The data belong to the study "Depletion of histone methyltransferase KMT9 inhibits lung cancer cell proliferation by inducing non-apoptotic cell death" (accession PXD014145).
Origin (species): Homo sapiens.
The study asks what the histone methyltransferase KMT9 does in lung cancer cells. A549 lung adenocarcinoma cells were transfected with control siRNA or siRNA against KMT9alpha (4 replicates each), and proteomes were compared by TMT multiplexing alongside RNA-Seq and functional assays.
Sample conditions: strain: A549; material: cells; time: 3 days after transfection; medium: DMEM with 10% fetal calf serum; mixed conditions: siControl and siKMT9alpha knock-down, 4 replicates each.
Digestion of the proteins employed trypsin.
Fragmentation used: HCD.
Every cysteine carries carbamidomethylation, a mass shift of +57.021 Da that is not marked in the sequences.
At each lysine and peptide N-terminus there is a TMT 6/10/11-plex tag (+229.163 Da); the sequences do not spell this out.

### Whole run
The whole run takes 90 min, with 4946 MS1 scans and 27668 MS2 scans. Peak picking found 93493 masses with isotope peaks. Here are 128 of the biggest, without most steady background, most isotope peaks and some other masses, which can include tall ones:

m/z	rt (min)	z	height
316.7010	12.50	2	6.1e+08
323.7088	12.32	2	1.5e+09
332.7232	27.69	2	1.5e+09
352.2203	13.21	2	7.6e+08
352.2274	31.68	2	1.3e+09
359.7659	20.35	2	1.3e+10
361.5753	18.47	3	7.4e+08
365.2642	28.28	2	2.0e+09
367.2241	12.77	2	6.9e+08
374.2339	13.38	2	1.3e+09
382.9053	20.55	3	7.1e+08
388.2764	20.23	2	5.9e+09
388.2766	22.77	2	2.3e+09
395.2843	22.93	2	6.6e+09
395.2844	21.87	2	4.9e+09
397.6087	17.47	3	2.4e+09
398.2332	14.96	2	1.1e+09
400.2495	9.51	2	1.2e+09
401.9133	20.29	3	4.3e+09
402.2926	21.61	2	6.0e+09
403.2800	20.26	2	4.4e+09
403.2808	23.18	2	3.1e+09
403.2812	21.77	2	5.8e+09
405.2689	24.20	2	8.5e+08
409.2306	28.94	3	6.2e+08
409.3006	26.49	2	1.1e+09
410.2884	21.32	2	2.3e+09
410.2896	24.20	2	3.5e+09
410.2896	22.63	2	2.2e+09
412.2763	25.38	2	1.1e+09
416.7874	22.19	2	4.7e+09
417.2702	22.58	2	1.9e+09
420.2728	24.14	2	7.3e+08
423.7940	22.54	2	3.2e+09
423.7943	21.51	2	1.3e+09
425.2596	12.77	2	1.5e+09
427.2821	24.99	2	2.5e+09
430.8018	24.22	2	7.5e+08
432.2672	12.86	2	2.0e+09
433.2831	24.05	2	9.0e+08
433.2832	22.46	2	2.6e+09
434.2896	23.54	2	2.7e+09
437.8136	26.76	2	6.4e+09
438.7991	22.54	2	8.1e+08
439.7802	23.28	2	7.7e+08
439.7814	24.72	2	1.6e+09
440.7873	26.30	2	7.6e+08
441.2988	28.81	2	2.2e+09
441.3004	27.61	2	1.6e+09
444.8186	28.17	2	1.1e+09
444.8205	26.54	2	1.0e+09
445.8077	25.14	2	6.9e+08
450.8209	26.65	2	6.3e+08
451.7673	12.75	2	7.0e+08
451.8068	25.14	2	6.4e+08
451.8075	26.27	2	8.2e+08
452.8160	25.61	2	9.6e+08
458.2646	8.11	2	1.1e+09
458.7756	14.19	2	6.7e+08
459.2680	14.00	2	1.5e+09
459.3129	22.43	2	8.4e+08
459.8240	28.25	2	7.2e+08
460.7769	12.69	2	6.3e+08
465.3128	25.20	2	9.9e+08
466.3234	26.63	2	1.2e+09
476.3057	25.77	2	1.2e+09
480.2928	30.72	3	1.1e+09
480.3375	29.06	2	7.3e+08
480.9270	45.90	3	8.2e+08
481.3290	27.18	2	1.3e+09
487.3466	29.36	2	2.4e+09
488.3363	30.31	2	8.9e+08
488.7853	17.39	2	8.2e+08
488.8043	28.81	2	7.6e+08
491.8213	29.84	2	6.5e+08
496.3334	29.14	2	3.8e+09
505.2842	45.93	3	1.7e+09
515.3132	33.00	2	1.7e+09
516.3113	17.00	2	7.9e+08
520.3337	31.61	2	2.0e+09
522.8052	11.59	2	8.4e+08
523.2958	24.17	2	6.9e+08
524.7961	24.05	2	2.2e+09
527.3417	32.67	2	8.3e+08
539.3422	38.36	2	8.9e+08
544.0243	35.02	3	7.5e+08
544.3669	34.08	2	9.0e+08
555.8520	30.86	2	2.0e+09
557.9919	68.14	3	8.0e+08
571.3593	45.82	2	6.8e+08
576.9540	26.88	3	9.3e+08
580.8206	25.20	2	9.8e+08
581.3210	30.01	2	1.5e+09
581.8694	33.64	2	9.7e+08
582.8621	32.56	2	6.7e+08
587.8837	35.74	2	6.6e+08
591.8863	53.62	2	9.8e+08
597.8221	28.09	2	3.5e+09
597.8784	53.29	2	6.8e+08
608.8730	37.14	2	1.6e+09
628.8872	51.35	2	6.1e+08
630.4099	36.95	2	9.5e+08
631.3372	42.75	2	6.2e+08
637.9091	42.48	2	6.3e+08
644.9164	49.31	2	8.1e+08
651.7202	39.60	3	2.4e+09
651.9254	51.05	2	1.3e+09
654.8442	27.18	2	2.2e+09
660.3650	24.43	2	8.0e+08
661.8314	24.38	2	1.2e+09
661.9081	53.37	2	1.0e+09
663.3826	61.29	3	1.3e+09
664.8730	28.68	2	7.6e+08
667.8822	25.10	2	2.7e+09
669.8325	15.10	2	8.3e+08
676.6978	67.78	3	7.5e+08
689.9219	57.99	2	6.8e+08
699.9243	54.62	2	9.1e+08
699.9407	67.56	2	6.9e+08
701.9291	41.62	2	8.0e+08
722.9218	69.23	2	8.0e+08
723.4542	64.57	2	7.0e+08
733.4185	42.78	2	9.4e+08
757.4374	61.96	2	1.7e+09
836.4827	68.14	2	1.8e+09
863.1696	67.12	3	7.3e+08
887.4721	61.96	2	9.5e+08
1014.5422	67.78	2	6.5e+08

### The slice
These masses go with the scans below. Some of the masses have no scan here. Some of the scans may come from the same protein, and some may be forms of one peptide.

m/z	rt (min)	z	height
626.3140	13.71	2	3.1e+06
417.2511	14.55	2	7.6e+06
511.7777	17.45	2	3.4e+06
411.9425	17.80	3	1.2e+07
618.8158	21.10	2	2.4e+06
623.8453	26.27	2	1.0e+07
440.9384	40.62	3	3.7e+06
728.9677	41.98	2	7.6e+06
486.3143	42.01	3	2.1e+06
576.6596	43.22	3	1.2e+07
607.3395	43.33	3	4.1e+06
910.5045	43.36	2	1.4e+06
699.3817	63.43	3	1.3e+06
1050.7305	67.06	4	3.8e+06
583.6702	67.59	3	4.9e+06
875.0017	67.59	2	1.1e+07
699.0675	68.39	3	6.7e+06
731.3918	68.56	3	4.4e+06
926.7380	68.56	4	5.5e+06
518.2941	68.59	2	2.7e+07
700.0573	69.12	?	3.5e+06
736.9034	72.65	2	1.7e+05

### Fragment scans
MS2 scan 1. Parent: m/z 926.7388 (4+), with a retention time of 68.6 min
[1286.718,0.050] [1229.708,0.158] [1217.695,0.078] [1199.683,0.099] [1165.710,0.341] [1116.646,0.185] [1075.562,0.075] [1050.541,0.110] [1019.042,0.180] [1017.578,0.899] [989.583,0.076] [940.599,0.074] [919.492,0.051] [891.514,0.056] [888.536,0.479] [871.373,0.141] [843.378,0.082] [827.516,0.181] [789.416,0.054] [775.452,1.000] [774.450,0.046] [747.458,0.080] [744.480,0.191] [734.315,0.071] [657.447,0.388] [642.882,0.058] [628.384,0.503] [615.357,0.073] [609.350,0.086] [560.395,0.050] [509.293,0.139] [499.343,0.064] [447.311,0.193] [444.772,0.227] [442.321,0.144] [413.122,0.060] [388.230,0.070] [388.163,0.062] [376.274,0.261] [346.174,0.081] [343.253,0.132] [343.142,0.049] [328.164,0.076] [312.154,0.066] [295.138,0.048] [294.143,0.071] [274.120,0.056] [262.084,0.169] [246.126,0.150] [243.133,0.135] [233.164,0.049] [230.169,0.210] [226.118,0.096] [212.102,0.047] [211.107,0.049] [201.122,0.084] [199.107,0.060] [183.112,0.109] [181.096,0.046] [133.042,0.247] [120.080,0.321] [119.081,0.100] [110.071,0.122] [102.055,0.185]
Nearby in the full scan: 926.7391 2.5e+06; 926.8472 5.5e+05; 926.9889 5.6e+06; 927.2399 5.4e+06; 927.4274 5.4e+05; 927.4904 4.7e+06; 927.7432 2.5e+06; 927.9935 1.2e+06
Top hit: LVGEFLEVTCINPTFICDHPQIM[Oxidation]SPLAK, probability 99%
Protein: Lysine--tRNA ligase (KARS1, Q15046)
Marked peaks: imm. E 102.055; imm. H 110.071; imm. F 120.080; imm. C(cam) 133.042; PT-H2O internal 181.096; VT-H2O internal 183.112; PT internal 199.107; VT internal 201.122; NP internal 212.102; PQ internal 226.118; cleaved tag 230.169; LE internal 243.133; CI-CO internal 246.126; TC internal 262.084; CI internal 274.120; PTF-H2O internal 328.164; b(1) 343.253; PTF internal 346.174; y(1) 376.274; CIN internal 388.163; CDH internal 413.122; b(2) 442.321; y(2) 447.311; b(3) 499.343; y(3) 560.395; y(9)^2 615.357; b(4) 628.384; y(4) 657.447; PTFICD internal 734.315; y(5) 744.480; a(5) 747.458; b(5) 775.452; y(6)-CH4SO 827.516; b(6) 888.536; y(6) 891.514; y(7)-CH4SO 940.599; a(7) 989.583; b(7) 1017.578; y(16)^2 1050.541; b(8) 1116.646; y(9)-CH4SO 1165.710; b(9)-H2O 1199.683; b(9) 1217.695; y(9) 1229.708

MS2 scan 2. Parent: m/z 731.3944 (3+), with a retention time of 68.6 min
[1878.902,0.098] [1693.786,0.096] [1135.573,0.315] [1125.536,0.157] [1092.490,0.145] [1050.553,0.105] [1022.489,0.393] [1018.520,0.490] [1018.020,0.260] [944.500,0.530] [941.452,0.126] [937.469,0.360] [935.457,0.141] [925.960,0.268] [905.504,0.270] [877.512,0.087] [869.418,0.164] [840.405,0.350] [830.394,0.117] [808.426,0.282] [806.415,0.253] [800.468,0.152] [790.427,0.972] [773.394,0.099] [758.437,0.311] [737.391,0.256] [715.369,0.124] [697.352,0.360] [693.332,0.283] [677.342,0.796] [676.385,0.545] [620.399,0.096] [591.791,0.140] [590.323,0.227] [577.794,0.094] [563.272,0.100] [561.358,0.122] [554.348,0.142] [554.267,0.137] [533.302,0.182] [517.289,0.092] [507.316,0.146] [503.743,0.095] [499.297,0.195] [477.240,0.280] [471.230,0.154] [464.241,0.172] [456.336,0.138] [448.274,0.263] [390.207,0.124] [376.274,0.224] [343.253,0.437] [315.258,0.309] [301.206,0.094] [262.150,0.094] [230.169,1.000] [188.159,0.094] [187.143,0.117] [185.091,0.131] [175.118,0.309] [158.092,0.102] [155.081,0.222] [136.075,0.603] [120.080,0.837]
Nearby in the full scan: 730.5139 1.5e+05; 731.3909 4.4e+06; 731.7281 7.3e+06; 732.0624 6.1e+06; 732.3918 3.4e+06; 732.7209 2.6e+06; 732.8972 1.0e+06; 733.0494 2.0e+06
Top hit: AFLDNPGILSELCGTLSR, probability 99%
Protein: Armadillo repeat-containing protein 6 (ARMC6, Q6NXE6)
Marked peaks: imm. F 120.080; y(1)-NH3 158.092; y(1) 175.118; cleaved tag 230.169; y(2) 262.150; b(1) 301.206; b(2) 448.274; y(5) 533.302; b(3) 561.358; b(4) 676.385; y(6) 693.332; b(5)-NH3 773.394; b(5) 790.427; y(7) 806.415; y(8) 935.457; y(17)-H2O^2 937.469; b(7) 944.500; y(9) 1022.489; y(10) 1135.573

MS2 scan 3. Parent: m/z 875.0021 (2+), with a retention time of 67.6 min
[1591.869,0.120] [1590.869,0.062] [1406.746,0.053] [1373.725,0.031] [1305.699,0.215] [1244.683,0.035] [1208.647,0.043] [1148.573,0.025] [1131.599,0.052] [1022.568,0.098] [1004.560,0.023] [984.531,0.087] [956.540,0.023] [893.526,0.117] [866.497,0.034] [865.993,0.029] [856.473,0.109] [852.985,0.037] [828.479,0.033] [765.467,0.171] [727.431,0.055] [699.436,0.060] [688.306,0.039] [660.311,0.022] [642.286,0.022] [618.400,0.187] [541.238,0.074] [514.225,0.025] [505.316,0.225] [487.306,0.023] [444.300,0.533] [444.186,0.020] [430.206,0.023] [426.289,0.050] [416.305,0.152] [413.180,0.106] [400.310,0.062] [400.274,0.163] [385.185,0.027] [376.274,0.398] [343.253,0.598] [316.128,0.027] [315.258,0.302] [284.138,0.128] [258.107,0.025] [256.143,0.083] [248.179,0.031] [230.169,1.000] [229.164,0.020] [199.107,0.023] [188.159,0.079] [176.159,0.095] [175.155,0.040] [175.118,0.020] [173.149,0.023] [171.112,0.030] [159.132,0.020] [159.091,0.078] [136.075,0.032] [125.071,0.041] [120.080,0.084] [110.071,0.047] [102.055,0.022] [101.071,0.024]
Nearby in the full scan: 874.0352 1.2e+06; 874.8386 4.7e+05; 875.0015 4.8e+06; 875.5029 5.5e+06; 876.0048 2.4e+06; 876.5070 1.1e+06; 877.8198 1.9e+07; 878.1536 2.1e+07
Top hit: LTPWEQFLEK, probability 99%
Protein: ESF1 homolog (ESF1, Q9H501)
Marked peaks: imm. Q 101.071; imm. E 102.055; imm. F 120.080; imm. W 159.091; TP-CO internal 171.112; TP internal 199.107; cleaved tag 230.169; PW-CO internal 256.143; EQ internal 258.107; PW internal 284.138; a(1) 315.258; WE internal 316.128; b(1) 343.253; y(1) 376.274; TPW internal 385.185; PWE internal 413.180; a(2) 416.305; b(2)-H2O 426.289; WEQ internal 444.186; b(2) 444.300; y(2)-H2O 487.306; y(2) 505.316; TPWE internal 514.225; PWEQ internal 541.238; y(3) 618.400; PWEQF internal 688.306; a(4) 699.436; b(4) 727.431; y(4) 765.467; a(5) 828.479; b(5) 856.473; parent-H2O^2 865.993; parent-H2O^2+i 866.497; y(5) 893.526; a(6) 956.540; b(6) 984.531; y(6)-H2O 1004.560; y(6) 1022.568; b(7) 1131.599; y(7) 1208.647; b(8) 1244.683; y(8) 1305.699; b(9) 1373.725; y(9) 1406.746

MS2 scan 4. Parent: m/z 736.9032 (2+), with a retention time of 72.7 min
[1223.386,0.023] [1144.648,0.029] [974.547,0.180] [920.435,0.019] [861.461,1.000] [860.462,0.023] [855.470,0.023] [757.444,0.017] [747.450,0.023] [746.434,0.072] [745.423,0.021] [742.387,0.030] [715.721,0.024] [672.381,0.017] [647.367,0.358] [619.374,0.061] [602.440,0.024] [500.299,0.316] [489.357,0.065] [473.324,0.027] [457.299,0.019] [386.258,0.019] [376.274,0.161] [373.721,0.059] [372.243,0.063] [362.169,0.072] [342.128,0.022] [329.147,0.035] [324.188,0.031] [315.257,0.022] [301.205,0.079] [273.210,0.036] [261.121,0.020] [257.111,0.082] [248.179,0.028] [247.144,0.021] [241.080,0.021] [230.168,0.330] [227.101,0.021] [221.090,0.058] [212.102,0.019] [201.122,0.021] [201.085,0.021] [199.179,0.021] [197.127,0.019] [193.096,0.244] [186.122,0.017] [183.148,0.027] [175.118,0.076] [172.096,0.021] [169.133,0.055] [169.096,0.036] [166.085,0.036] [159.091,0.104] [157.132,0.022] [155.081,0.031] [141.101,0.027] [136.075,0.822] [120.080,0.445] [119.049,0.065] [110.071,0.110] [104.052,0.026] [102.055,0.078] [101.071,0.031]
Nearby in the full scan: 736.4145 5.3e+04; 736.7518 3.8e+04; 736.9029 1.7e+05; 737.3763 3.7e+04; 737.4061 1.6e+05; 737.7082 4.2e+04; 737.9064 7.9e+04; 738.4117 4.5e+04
Top hit: unidentified

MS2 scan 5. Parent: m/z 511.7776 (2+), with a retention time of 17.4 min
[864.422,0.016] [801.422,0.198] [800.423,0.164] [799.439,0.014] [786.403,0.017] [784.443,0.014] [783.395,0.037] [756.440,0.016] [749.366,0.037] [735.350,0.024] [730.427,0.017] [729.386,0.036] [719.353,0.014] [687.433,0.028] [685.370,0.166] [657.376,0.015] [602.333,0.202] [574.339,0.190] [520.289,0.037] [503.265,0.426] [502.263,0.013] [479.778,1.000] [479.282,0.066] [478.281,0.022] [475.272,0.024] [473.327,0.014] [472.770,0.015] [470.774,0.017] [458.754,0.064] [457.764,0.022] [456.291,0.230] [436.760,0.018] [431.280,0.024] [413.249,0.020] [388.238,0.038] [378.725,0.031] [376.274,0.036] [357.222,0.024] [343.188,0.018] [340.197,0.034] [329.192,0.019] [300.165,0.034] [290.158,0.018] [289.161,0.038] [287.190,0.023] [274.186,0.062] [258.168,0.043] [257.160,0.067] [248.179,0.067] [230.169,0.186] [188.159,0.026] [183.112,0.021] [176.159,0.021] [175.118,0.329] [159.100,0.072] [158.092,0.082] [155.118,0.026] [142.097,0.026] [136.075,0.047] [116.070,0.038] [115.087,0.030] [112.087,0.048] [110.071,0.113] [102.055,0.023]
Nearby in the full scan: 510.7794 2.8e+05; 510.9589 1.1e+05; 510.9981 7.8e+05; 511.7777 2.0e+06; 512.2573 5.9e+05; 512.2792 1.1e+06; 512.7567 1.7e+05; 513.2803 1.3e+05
Top hit: GTDVM[Oxidation]VR, probability 99%
Protein: General transcription factor 3C polypeptide 1 (GTF3C1, Q12789)
Marked peaks: imm. R-NH3 112.087; y(1)-NH3 158.092; y(1) 175.118; cleaved tag 230.169; y(2)-NH3 257.160; y(2) 274.186; b(1) 287.190; y(3)-CH4SO 357.222; b(2) 388.238; y(4)-CH4SO 456.291; a(3) 475.272; parent-CH4SO^2 479.778; b(3) 503.265; y(4) 520.289; a(4) 574.339; b(4) 602.333; b(5)-CH4SO 685.370; b(5) 749.366; b(6)-CH4SO 784.443

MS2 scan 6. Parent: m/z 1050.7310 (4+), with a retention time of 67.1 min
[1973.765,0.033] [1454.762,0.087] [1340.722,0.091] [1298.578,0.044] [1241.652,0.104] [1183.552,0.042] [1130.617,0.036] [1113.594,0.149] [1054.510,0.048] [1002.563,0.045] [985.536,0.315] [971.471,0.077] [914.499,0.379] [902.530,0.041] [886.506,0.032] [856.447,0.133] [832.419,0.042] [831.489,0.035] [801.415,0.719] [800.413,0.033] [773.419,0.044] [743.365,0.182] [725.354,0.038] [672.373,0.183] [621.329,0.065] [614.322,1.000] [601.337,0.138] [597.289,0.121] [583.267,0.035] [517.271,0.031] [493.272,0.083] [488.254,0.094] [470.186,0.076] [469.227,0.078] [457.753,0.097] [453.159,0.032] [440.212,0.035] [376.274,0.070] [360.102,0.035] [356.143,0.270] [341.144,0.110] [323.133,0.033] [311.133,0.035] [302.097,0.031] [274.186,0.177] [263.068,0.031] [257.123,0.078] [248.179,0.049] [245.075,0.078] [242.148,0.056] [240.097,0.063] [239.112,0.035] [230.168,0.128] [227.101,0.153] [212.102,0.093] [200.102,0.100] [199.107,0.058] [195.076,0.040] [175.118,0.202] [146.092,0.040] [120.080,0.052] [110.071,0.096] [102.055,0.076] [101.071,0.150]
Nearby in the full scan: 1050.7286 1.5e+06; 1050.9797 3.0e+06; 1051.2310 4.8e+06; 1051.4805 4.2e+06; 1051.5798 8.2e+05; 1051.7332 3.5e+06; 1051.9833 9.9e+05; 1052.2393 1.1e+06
Top hit: EELAELAQQVNPEEIQLGEDEDEDEM[Oxidation]DLEPNEVR, probability 99%
Protein: Pre-mRNA-splicing factor SYF1 (XAB2, Q9HCS7)
Marked peaks: imm. Q 101.071; imm. E 102.055; y(1) 175.118; PE-CO internal 199.107; AQ internal 200.102; NP internal 212.102; PE internal 227.101; cleaved tag 230.168; IQ internal 242.148; ED internal 245.075; QQ internal 257.123; M[Oxidation]D internal 263.068; y(2) 274.186; GED internal 302.097; NPE-H2O internal 323.133; NPE internal 341.144; PEE internal 356.143; DED internal 360.102; VNPE internal 440.212; PEEI internal 469.227; NPEE internal 470.186; b(2) 488.254; y(4) 517.271; PEEIQ internal 597.289; b(3) 601.337; y(5) 614.322; b(4) 672.373; y(6)-H2O 725.354; y(6) 743.365; a(5) 773.419; b(5) 801.415; y(7) 856.447; a(6) 886.506; b(6) 914.499; y(8) 971.471; b(7) 985.536; y(9)-CH4SO 1054.510; b(8) 1113.594; y(10)-CH4SO 1183.552; b(9) 1241.652; y(11)-CH4SO 1298.578; b(10) 1340.722; b(11) 1454.762

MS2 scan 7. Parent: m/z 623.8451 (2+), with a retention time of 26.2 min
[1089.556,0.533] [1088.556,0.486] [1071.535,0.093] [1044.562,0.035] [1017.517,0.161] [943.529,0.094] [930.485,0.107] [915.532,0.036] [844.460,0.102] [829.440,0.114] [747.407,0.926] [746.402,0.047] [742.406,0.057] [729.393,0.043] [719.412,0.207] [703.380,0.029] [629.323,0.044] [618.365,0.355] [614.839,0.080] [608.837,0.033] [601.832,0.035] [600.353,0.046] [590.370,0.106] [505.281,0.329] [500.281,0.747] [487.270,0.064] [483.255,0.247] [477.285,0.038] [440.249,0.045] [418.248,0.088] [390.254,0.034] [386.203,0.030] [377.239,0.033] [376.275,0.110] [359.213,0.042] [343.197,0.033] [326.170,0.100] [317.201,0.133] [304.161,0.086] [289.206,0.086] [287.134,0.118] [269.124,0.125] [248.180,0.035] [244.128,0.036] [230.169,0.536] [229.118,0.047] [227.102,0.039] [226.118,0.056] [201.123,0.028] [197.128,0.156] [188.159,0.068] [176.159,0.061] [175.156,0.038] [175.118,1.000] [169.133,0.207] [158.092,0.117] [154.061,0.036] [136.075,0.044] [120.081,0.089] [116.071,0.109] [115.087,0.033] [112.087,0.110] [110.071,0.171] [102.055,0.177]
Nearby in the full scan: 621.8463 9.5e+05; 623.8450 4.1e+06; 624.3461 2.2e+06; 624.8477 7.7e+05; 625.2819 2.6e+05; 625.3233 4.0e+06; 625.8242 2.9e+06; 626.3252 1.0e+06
Top hit: STSLEPVER, probability 99%
Protein: Actin filament-associated protein 1-like 2 (AFAP1L2, Q8N4X5)
Marked peaks: imm. E 102.055; imm. R-NH3 112.087; y(1)-NH3 158.092; PV-CO internal 169.133; y(1) 175.118; PV internal 197.128; SL internal 201.123; EP internal 227.102; VE internal 229.118; cleaved tag 230.169; y(2)-NH3 287.134; a(1) 289.206; y(2) 304.161; b(1) 317.201; EPV internal 326.170; y(3)-NH3 386.203; a(2) 390.254; b(2) 418.248; a(3) 477.285; y(4)-NH3 483.255; b(3)-H2O 487.270; y(4) 500.281; b(3) 505.281; a(4) 590.370; b(4)-H2O 600.353; parent-H2O^2 614.839; b(4) 618.365; y(5) 629.323; a(5) 719.412; b(5)-H2O 729.393; y(6) 742.406; b(5) 747.407; y(7) 829.440; b(6) 844.460; a(7) 915.532; y(8) 930.485; b(7) 943.529

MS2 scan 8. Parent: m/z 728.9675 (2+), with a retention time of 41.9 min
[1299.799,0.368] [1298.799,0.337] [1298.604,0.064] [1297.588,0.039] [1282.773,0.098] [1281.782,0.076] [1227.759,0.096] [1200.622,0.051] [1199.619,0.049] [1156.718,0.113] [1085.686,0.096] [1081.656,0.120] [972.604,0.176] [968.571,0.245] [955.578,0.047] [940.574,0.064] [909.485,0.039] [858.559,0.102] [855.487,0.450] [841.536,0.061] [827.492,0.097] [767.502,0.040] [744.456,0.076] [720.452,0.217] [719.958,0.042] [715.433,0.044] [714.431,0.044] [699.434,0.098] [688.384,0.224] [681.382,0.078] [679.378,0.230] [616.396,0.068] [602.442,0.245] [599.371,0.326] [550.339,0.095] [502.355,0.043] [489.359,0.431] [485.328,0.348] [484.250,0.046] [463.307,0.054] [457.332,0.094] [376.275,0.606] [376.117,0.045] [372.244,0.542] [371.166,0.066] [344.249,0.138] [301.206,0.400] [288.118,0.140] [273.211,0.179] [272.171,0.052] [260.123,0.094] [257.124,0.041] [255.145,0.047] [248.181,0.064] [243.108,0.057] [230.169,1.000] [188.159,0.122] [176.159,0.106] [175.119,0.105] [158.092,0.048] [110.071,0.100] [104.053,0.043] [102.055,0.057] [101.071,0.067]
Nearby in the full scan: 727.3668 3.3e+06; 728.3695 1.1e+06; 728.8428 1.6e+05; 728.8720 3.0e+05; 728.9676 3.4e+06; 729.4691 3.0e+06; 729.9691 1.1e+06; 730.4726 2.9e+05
Top hit: AALNQQILK, probability 99%
Protein: Rhophilin-2 (RHPN2, Q8IUC4)
Marked peaks: imm. Q 101.071; cleaved tag 230.169; NQ internal 243.108; QQ internal 257.124; a(1) 273.211; b(1) 301.206; a(2) 344.249; NQQ internal 371.166; b(2) 372.244; y(1) 376.275; a(3) 457.332; LNQQ internal 484.250; b(3) 485.328; y(2) 489.359; b(4) 599.371; y(3) 602.442; parent-H2O^2 719.958; parent-NH3^2 720.452; a(6) 827.492; y(5)-NH3 841.536; b(6) 855.487; y(5) 858.559; a(7) 940.574; y(6)-NH3 955.578; b(7) 968.571; y(6) 972.604; b(8) 1081.656; y(7) 1085.686; y(8) 1156.718

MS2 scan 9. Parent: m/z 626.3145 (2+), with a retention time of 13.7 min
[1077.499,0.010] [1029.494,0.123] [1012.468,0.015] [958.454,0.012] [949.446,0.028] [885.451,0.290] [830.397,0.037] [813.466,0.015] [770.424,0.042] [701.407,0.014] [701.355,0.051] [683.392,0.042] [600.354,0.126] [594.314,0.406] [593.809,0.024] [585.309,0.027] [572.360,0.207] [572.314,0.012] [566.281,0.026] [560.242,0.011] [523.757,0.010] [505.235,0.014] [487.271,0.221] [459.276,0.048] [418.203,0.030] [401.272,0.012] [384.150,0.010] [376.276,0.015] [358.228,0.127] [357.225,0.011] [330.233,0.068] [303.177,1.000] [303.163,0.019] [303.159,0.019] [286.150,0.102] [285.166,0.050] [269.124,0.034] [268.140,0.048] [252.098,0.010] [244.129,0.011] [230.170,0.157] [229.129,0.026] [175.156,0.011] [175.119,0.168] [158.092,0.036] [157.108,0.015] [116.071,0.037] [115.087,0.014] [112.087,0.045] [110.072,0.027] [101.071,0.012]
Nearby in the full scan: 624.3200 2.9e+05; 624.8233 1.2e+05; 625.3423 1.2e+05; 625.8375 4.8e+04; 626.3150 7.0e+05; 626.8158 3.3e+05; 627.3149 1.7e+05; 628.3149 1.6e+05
Top hit: QEIM[Oxidation]SDQR, probability 99%
Protein: ESF1 homolog (ESF1, Q9H501)
Marked peaks: imm. Q 101.071; imm. R-NH3 112.087; y(1)-H2O 157.108; y(1)-NH3 158.092; y(1) 175.119; cleaved tag 230.170; y(2)-H2O 285.166; y(2)-NH3 286.150; y(2) 303.177; a(1) 330.233; b(1) 358.228; y(3) 418.203; a(2) 459.276; b(2) 487.271; y(4) 505.235; a(3) 572.360; parent-CH4SO^2 594.314; b(3) 600.354; b(4)-CH4SO 683.392; y(6)-CH4SO 701.355; b(5)-CH4SO 770.424; y(7)-CH4SO 830.397; b(6)-CH4SO 885.451; b(6) 949.446; b(7) 1077.499

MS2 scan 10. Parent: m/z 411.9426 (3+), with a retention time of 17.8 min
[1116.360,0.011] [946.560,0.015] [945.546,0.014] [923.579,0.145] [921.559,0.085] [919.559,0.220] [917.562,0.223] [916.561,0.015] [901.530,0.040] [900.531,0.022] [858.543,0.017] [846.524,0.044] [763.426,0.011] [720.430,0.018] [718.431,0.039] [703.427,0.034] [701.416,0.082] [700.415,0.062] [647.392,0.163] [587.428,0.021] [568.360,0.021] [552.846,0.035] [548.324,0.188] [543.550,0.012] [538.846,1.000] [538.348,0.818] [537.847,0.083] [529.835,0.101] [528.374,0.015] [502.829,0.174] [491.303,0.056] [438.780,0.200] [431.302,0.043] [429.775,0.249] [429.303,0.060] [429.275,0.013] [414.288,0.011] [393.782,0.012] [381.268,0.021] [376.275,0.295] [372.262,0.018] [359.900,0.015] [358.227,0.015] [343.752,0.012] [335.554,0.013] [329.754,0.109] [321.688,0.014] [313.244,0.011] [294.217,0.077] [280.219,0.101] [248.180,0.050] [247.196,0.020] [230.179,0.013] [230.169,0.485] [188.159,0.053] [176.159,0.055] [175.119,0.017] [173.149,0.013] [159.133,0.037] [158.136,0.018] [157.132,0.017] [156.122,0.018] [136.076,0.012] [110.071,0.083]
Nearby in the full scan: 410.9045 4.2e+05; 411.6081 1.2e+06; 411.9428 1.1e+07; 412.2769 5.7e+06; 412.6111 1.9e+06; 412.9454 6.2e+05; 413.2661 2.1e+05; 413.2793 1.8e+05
Top hit: no peptide assigned

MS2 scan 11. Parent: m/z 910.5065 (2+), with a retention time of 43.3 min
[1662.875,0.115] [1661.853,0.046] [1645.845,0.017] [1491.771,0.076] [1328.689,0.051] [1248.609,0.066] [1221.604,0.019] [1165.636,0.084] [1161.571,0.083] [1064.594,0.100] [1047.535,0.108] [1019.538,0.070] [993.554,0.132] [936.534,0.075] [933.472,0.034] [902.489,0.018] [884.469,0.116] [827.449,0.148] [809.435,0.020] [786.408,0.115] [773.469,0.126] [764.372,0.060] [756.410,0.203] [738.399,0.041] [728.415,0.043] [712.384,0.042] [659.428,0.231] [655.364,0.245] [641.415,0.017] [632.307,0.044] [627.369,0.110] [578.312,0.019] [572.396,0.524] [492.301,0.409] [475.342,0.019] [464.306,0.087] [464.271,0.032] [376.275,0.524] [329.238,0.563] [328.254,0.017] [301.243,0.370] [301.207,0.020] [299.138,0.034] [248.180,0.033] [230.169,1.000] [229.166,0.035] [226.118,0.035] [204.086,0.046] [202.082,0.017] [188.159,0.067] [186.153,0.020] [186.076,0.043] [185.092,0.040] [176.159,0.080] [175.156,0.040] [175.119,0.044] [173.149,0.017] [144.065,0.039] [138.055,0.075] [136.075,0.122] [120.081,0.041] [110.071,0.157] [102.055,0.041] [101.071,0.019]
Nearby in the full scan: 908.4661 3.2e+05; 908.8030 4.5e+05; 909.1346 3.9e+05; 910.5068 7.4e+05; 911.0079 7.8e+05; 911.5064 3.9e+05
Top hit: VYYTAGYNSPVK, probability 99%
Protein: Heme-binding protein 2 (HEBP2, Q9Y5Z4)
Marked peaks: imm. Y 136.075; SP internal 185.092; NS internal 202.082; cleaved tag 230.169; a(1) 301.243; b(1) 329.238; y(1) 376.275; a(2) 464.306; y(2) 475.342; b(2) 492.301; y(3) 572.396; a(3) 627.369; y(4)-H2O 641.415; b(3) 655.364; y(4) 659.428; a(4) 728.415; b(4)-H2O 738.399; b(4) 756.410; y(5) 773.469; b(5)-H2O 809.435; b(5) 827.449; b(6) 884.469; y(6) 936.534; y(7) 993.554; a(7) 1019.538; b(7) 1047.535; y(8) 1064.594; b(8) 1161.571; y(9) 1165.636; b(9) 1248.609; y(11) 1491.771

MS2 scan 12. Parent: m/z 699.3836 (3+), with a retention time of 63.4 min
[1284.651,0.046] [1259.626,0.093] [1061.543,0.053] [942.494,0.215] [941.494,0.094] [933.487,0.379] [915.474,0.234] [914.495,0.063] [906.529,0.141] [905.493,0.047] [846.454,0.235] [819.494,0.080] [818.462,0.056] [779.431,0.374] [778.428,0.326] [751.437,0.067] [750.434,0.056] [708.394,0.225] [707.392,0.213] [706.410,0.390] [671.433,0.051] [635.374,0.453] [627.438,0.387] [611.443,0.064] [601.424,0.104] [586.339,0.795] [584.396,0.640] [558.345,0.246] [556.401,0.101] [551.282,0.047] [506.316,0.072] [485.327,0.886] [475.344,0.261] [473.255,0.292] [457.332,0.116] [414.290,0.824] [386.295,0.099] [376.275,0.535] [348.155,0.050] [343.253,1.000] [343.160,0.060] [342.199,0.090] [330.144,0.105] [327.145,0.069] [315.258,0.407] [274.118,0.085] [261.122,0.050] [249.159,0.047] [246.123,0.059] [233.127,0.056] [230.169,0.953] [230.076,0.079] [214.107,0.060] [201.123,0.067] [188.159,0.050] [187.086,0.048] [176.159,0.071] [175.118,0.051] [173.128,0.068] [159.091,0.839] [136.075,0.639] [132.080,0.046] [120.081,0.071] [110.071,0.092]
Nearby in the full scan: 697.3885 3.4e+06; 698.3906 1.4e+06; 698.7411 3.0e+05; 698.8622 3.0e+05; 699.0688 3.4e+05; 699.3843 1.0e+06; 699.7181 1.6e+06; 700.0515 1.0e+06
Top hit: ENIPYSWASLACVK, probability 99%
Protein: Rhophilin-2 (RHPN2, Q8IUC4) (or a close relative)
Marked peaks: imm. Y 136.075; imm. W 159.091; cleaved tag 230.169; PYS-H2O internal 330.144; PYS internal 348.155; y(1) 376.275; y(2)-H2O 457.332; b(2) 473.255; y(2) 475.344; a(3) 558.345; b(3) 586.339; y(3) 635.374; y(4) 706.410; a(5) 818.462; y(5) 819.494; b(5) 846.454; a(6) 905.493; y(6) 906.529; b(6)-H2O 915.474; b(6) 933.487; b(9)-H2O 1259.626

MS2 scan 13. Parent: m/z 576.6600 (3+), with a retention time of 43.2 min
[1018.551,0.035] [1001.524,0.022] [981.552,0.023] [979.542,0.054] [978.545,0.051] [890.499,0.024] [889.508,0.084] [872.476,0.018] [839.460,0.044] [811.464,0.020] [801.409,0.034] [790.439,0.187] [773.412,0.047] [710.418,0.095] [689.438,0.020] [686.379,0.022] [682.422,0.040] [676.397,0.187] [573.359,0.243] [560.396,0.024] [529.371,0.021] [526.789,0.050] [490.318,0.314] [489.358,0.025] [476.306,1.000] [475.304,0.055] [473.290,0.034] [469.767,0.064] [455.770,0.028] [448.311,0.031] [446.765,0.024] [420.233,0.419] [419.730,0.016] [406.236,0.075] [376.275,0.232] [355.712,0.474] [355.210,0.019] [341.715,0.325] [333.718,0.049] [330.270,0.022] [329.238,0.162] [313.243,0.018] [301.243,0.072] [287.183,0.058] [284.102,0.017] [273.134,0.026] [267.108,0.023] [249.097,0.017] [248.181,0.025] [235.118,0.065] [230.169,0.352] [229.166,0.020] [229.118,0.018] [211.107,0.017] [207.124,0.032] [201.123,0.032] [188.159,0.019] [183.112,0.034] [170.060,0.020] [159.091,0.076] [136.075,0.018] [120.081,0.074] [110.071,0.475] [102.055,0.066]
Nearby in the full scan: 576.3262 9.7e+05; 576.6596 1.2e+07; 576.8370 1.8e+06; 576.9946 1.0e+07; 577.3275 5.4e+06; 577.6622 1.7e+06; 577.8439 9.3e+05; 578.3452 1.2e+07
Top hit: VFPHEVNWNK, probability 99%
Protein: General transcription factor 3C polypeptide 1 (GTF3C1, Q12789)
Marked peaks: imm. E 102.055; imm. H 110.071; imm. F 120.081; imm. W 159.091; EV-CO internal 201.123; PH-CO internal 207.124; EV-H2O internal 211.107; EV internal 229.118; cleaved tag 230.169; PH internal 235.118; HE-H2O internal 249.097; HE internal 267.108; a(1) 301.243; b(1) 329.238; b(4)^2 355.712; y(1) 376.275; b(5)^2 420.233; a(2) 448.311; b(6)^2 469.767; y(2)-NH3 473.290; b(2) 476.306; y(2) 490.318; b(7)^2 526.789; b(3) 573.359; y(3) 676.397; a(4) 682.422; b(4) 710.418; y(4)-NH3 773.412; y(4) 790.439; a(5) 811.464; b(5) 839.460; y(5)-NH3 872.476; y(5) 889.508; y(6)-NH3 1001.524; y(6) 1018.551

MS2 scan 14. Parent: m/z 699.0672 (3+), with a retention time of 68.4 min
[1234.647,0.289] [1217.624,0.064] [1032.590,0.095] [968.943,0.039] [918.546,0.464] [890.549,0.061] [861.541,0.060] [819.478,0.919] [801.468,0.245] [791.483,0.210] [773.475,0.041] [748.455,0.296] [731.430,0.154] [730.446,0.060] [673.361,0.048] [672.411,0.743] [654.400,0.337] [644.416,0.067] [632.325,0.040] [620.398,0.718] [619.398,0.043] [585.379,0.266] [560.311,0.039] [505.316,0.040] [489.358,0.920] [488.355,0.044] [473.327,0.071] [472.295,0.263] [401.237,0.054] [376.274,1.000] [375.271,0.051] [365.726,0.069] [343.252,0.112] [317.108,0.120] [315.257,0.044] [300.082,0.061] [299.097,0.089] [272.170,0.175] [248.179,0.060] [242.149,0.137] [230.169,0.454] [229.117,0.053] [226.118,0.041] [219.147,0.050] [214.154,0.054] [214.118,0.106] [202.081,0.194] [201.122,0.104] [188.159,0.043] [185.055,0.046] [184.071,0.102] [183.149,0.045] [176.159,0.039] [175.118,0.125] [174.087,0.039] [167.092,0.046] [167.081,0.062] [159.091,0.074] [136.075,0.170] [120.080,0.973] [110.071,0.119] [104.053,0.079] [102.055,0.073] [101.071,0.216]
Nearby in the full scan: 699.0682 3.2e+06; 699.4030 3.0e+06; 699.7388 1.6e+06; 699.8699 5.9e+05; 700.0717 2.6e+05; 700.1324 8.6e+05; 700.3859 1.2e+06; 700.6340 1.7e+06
Top hit: LELSFVNSDLQMLK, probability 99%
Protein: Rhophilin-2 (RHPN2, Q8IUC4)
Marked peaks: imm. Q 101.071; imm. E 102.055; imm. M 104.053; imm. F 120.080; NS-CO internal 174.087; NS-H2O internal 184.071; LS internal 201.122; NS internal 202.081; VN internal 214.118; LQ-CO internal 214.154; DL internal 229.117; cleaved tag 230.169; LQ internal 242.149; NSD-H2O internal 299.097; a(1) 315.257; NSD internal 317.108; b(1) 343.252; y(1) 376.274; b(2) 472.295; y(2) 489.358; b(3) 585.379; y(3) 620.398; a(4) 644.416; b(4)-H2O 654.400; b(4) 672.411; y(4)-H2O 730.446; y(4)-NH3 731.430; y(4) 748.455; a(5) 791.483; b(5)-H2O 801.468; b(5) 819.478; y(5) 861.541; a(6) 890.549; b(6) 918.546; b(7) 1032.590; b(9)-NH3 1217.624; b(9) 1234.647

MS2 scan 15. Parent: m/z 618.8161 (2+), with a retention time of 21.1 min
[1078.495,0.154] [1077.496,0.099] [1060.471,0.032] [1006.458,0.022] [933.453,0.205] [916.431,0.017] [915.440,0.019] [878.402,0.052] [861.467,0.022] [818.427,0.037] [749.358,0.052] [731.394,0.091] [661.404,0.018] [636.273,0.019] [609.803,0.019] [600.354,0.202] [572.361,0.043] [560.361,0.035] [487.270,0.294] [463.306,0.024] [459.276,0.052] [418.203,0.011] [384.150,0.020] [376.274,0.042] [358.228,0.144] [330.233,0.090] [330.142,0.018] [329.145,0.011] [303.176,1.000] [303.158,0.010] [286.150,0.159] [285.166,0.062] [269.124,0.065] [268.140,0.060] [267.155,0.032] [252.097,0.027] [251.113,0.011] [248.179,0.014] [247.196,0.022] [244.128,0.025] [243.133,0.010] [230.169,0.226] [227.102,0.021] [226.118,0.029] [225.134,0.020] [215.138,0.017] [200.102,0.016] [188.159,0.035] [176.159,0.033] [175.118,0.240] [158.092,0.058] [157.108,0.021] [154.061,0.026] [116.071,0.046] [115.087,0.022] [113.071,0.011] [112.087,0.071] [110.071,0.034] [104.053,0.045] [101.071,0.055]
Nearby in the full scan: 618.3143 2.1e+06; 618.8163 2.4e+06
Top hit: QEIMSDQR via the M+1 peak, probability 99%
Protein: ESF1 homolog (ESF1, Q9H501)
Marked peaks: imm. Q 101.071; imm. M 104.053; imm. R-NH3 112.087; y(1)-H2O 157.108; y(1)-NH3 158.092; y(1) 175.118; EI-CO internal 215.138; cleaved tag 230.169; EI internal 243.133; y(2)-H2O 285.166; y(2)-NH3 286.150; y(2) 303.176; a(1) 330.233; b(1) 358.228; y(3) 418.203; a(2) 459.276; b(2) 487.270; a(3) 572.361; b(3) 600.354; parent-NH3^2 609.803; y(5) 636.273; b(4) 731.394; y(6) 749.358; b(5) 818.427; y(7) 878.402; b(6)-H2O 915.440; b(6)-NH3 916.431; b(6) 933.453

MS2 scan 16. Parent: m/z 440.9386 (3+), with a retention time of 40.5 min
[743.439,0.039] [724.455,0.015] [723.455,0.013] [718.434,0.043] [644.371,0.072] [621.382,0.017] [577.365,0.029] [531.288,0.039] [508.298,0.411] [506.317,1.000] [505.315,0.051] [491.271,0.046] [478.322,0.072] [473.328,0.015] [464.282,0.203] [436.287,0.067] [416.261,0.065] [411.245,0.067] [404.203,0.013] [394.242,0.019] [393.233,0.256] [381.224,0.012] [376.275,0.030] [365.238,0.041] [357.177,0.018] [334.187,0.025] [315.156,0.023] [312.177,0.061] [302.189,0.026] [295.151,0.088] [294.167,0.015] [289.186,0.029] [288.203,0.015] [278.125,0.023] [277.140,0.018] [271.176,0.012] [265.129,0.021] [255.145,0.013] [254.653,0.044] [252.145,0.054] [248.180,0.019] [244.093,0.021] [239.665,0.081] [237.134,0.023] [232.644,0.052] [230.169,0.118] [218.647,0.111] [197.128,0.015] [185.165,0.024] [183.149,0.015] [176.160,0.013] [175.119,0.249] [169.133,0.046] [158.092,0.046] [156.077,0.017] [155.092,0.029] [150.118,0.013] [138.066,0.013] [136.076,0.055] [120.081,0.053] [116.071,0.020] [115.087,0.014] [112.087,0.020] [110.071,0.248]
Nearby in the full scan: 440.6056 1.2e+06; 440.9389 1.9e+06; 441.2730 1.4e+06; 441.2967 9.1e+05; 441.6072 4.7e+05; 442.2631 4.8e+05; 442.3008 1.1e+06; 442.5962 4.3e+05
Top hit: YIPPIPVHR, probability 99%
Protein: General transcription factor 3C polypeptide 1 (GTF3C1, Q12789)
Marked peaks: imm. H 110.071; imm. R-NH3 112.087; imm. Y 136.076; y(1)-NH3 158.092; PV-CO internal 169.133; y(1) 175.119; PV internal 197.128; cleaved tag 230.169; VH internal 237.134; y(4)^2 254.653; y(2)-H2O 294.167; y(2)-NH3 295.151; y(2) 312.177; PVH internal 334.187; a(1) 365.238; b(1) 393.233; y(3) 411.245; a(2) 478.322; y(4)-NH3 491.271; b(2) 506.317; y(4) 508.298; y(5) 621.382; y(6) 718.434

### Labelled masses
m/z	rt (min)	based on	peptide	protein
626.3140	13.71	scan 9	QEIM[Oxidation]SDQR	ESF1
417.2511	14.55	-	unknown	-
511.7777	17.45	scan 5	GTDVM[Oxidation]VR	GTF3C1
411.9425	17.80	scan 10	unknown	-
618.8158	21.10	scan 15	QEIMSDQR via the M+1 peak	ESF1
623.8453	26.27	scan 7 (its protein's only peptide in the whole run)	STSLEPVER	AFAP1L2 (rests on one peptide)
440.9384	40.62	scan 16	YIPPIPVHR	GTF3C1
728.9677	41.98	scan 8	AALNQQILK	RHPN2
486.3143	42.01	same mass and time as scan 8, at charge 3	AALNQQILK	RHPN2
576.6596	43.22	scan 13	VFPHEVNWNK	GTF3C1
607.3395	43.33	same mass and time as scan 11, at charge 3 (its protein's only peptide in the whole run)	VYYTAGYNSPVK	HEBP2 (rests on one peptide)
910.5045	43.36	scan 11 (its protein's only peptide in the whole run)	VYYTAGYNSPVK	HEBP2 (rests on one peptide)
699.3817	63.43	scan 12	ENIPYSWASLACVK	RHPN2 (or a close relative)
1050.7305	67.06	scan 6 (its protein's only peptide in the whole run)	EELAELAQQVNPEEIQLGEDEDEDEM[Oxidation]DLEPNEVR	XAB2 (rests on one peptide)
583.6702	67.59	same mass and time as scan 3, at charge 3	LTPWEQFLEK	ESF1
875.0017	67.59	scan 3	LTPWEQFLEK	ESF1
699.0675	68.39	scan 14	LELSFVNSDLQMLK	RHPN2
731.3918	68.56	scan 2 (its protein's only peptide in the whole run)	AFLDNPGILSELCGTLSR	ARMC6 (rests on one peptide)
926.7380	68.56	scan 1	LVGEFLEVTCINPTFICDHPQIM[Oxidation]SPLAK	KARS1
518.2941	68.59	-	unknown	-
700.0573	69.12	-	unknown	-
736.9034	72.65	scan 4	unknown	-

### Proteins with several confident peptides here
- Scans 3, 9 and 15: 2 peptides of ESF1 homolog (ESF1, Q9H501). These scans cover residues 5-12 and 629-638 of its 851 residues.
- Scans 5, 13 and 16: 3 peptides of General transcription factor 3C polypeptide 1 (GTF3C1, Q12789). These scans cover residues 325-331, 888-896 and 2096-2105 of its 2109 residues.
- Scans 8, 12 and 14: 3 peptides of Rhophilin-2 (RHPN2, Q8IUC4). These scans cover residues 41-49, 75-88 and 335-348 of its 686 residues. 1 of the peptides could also come from a close relative.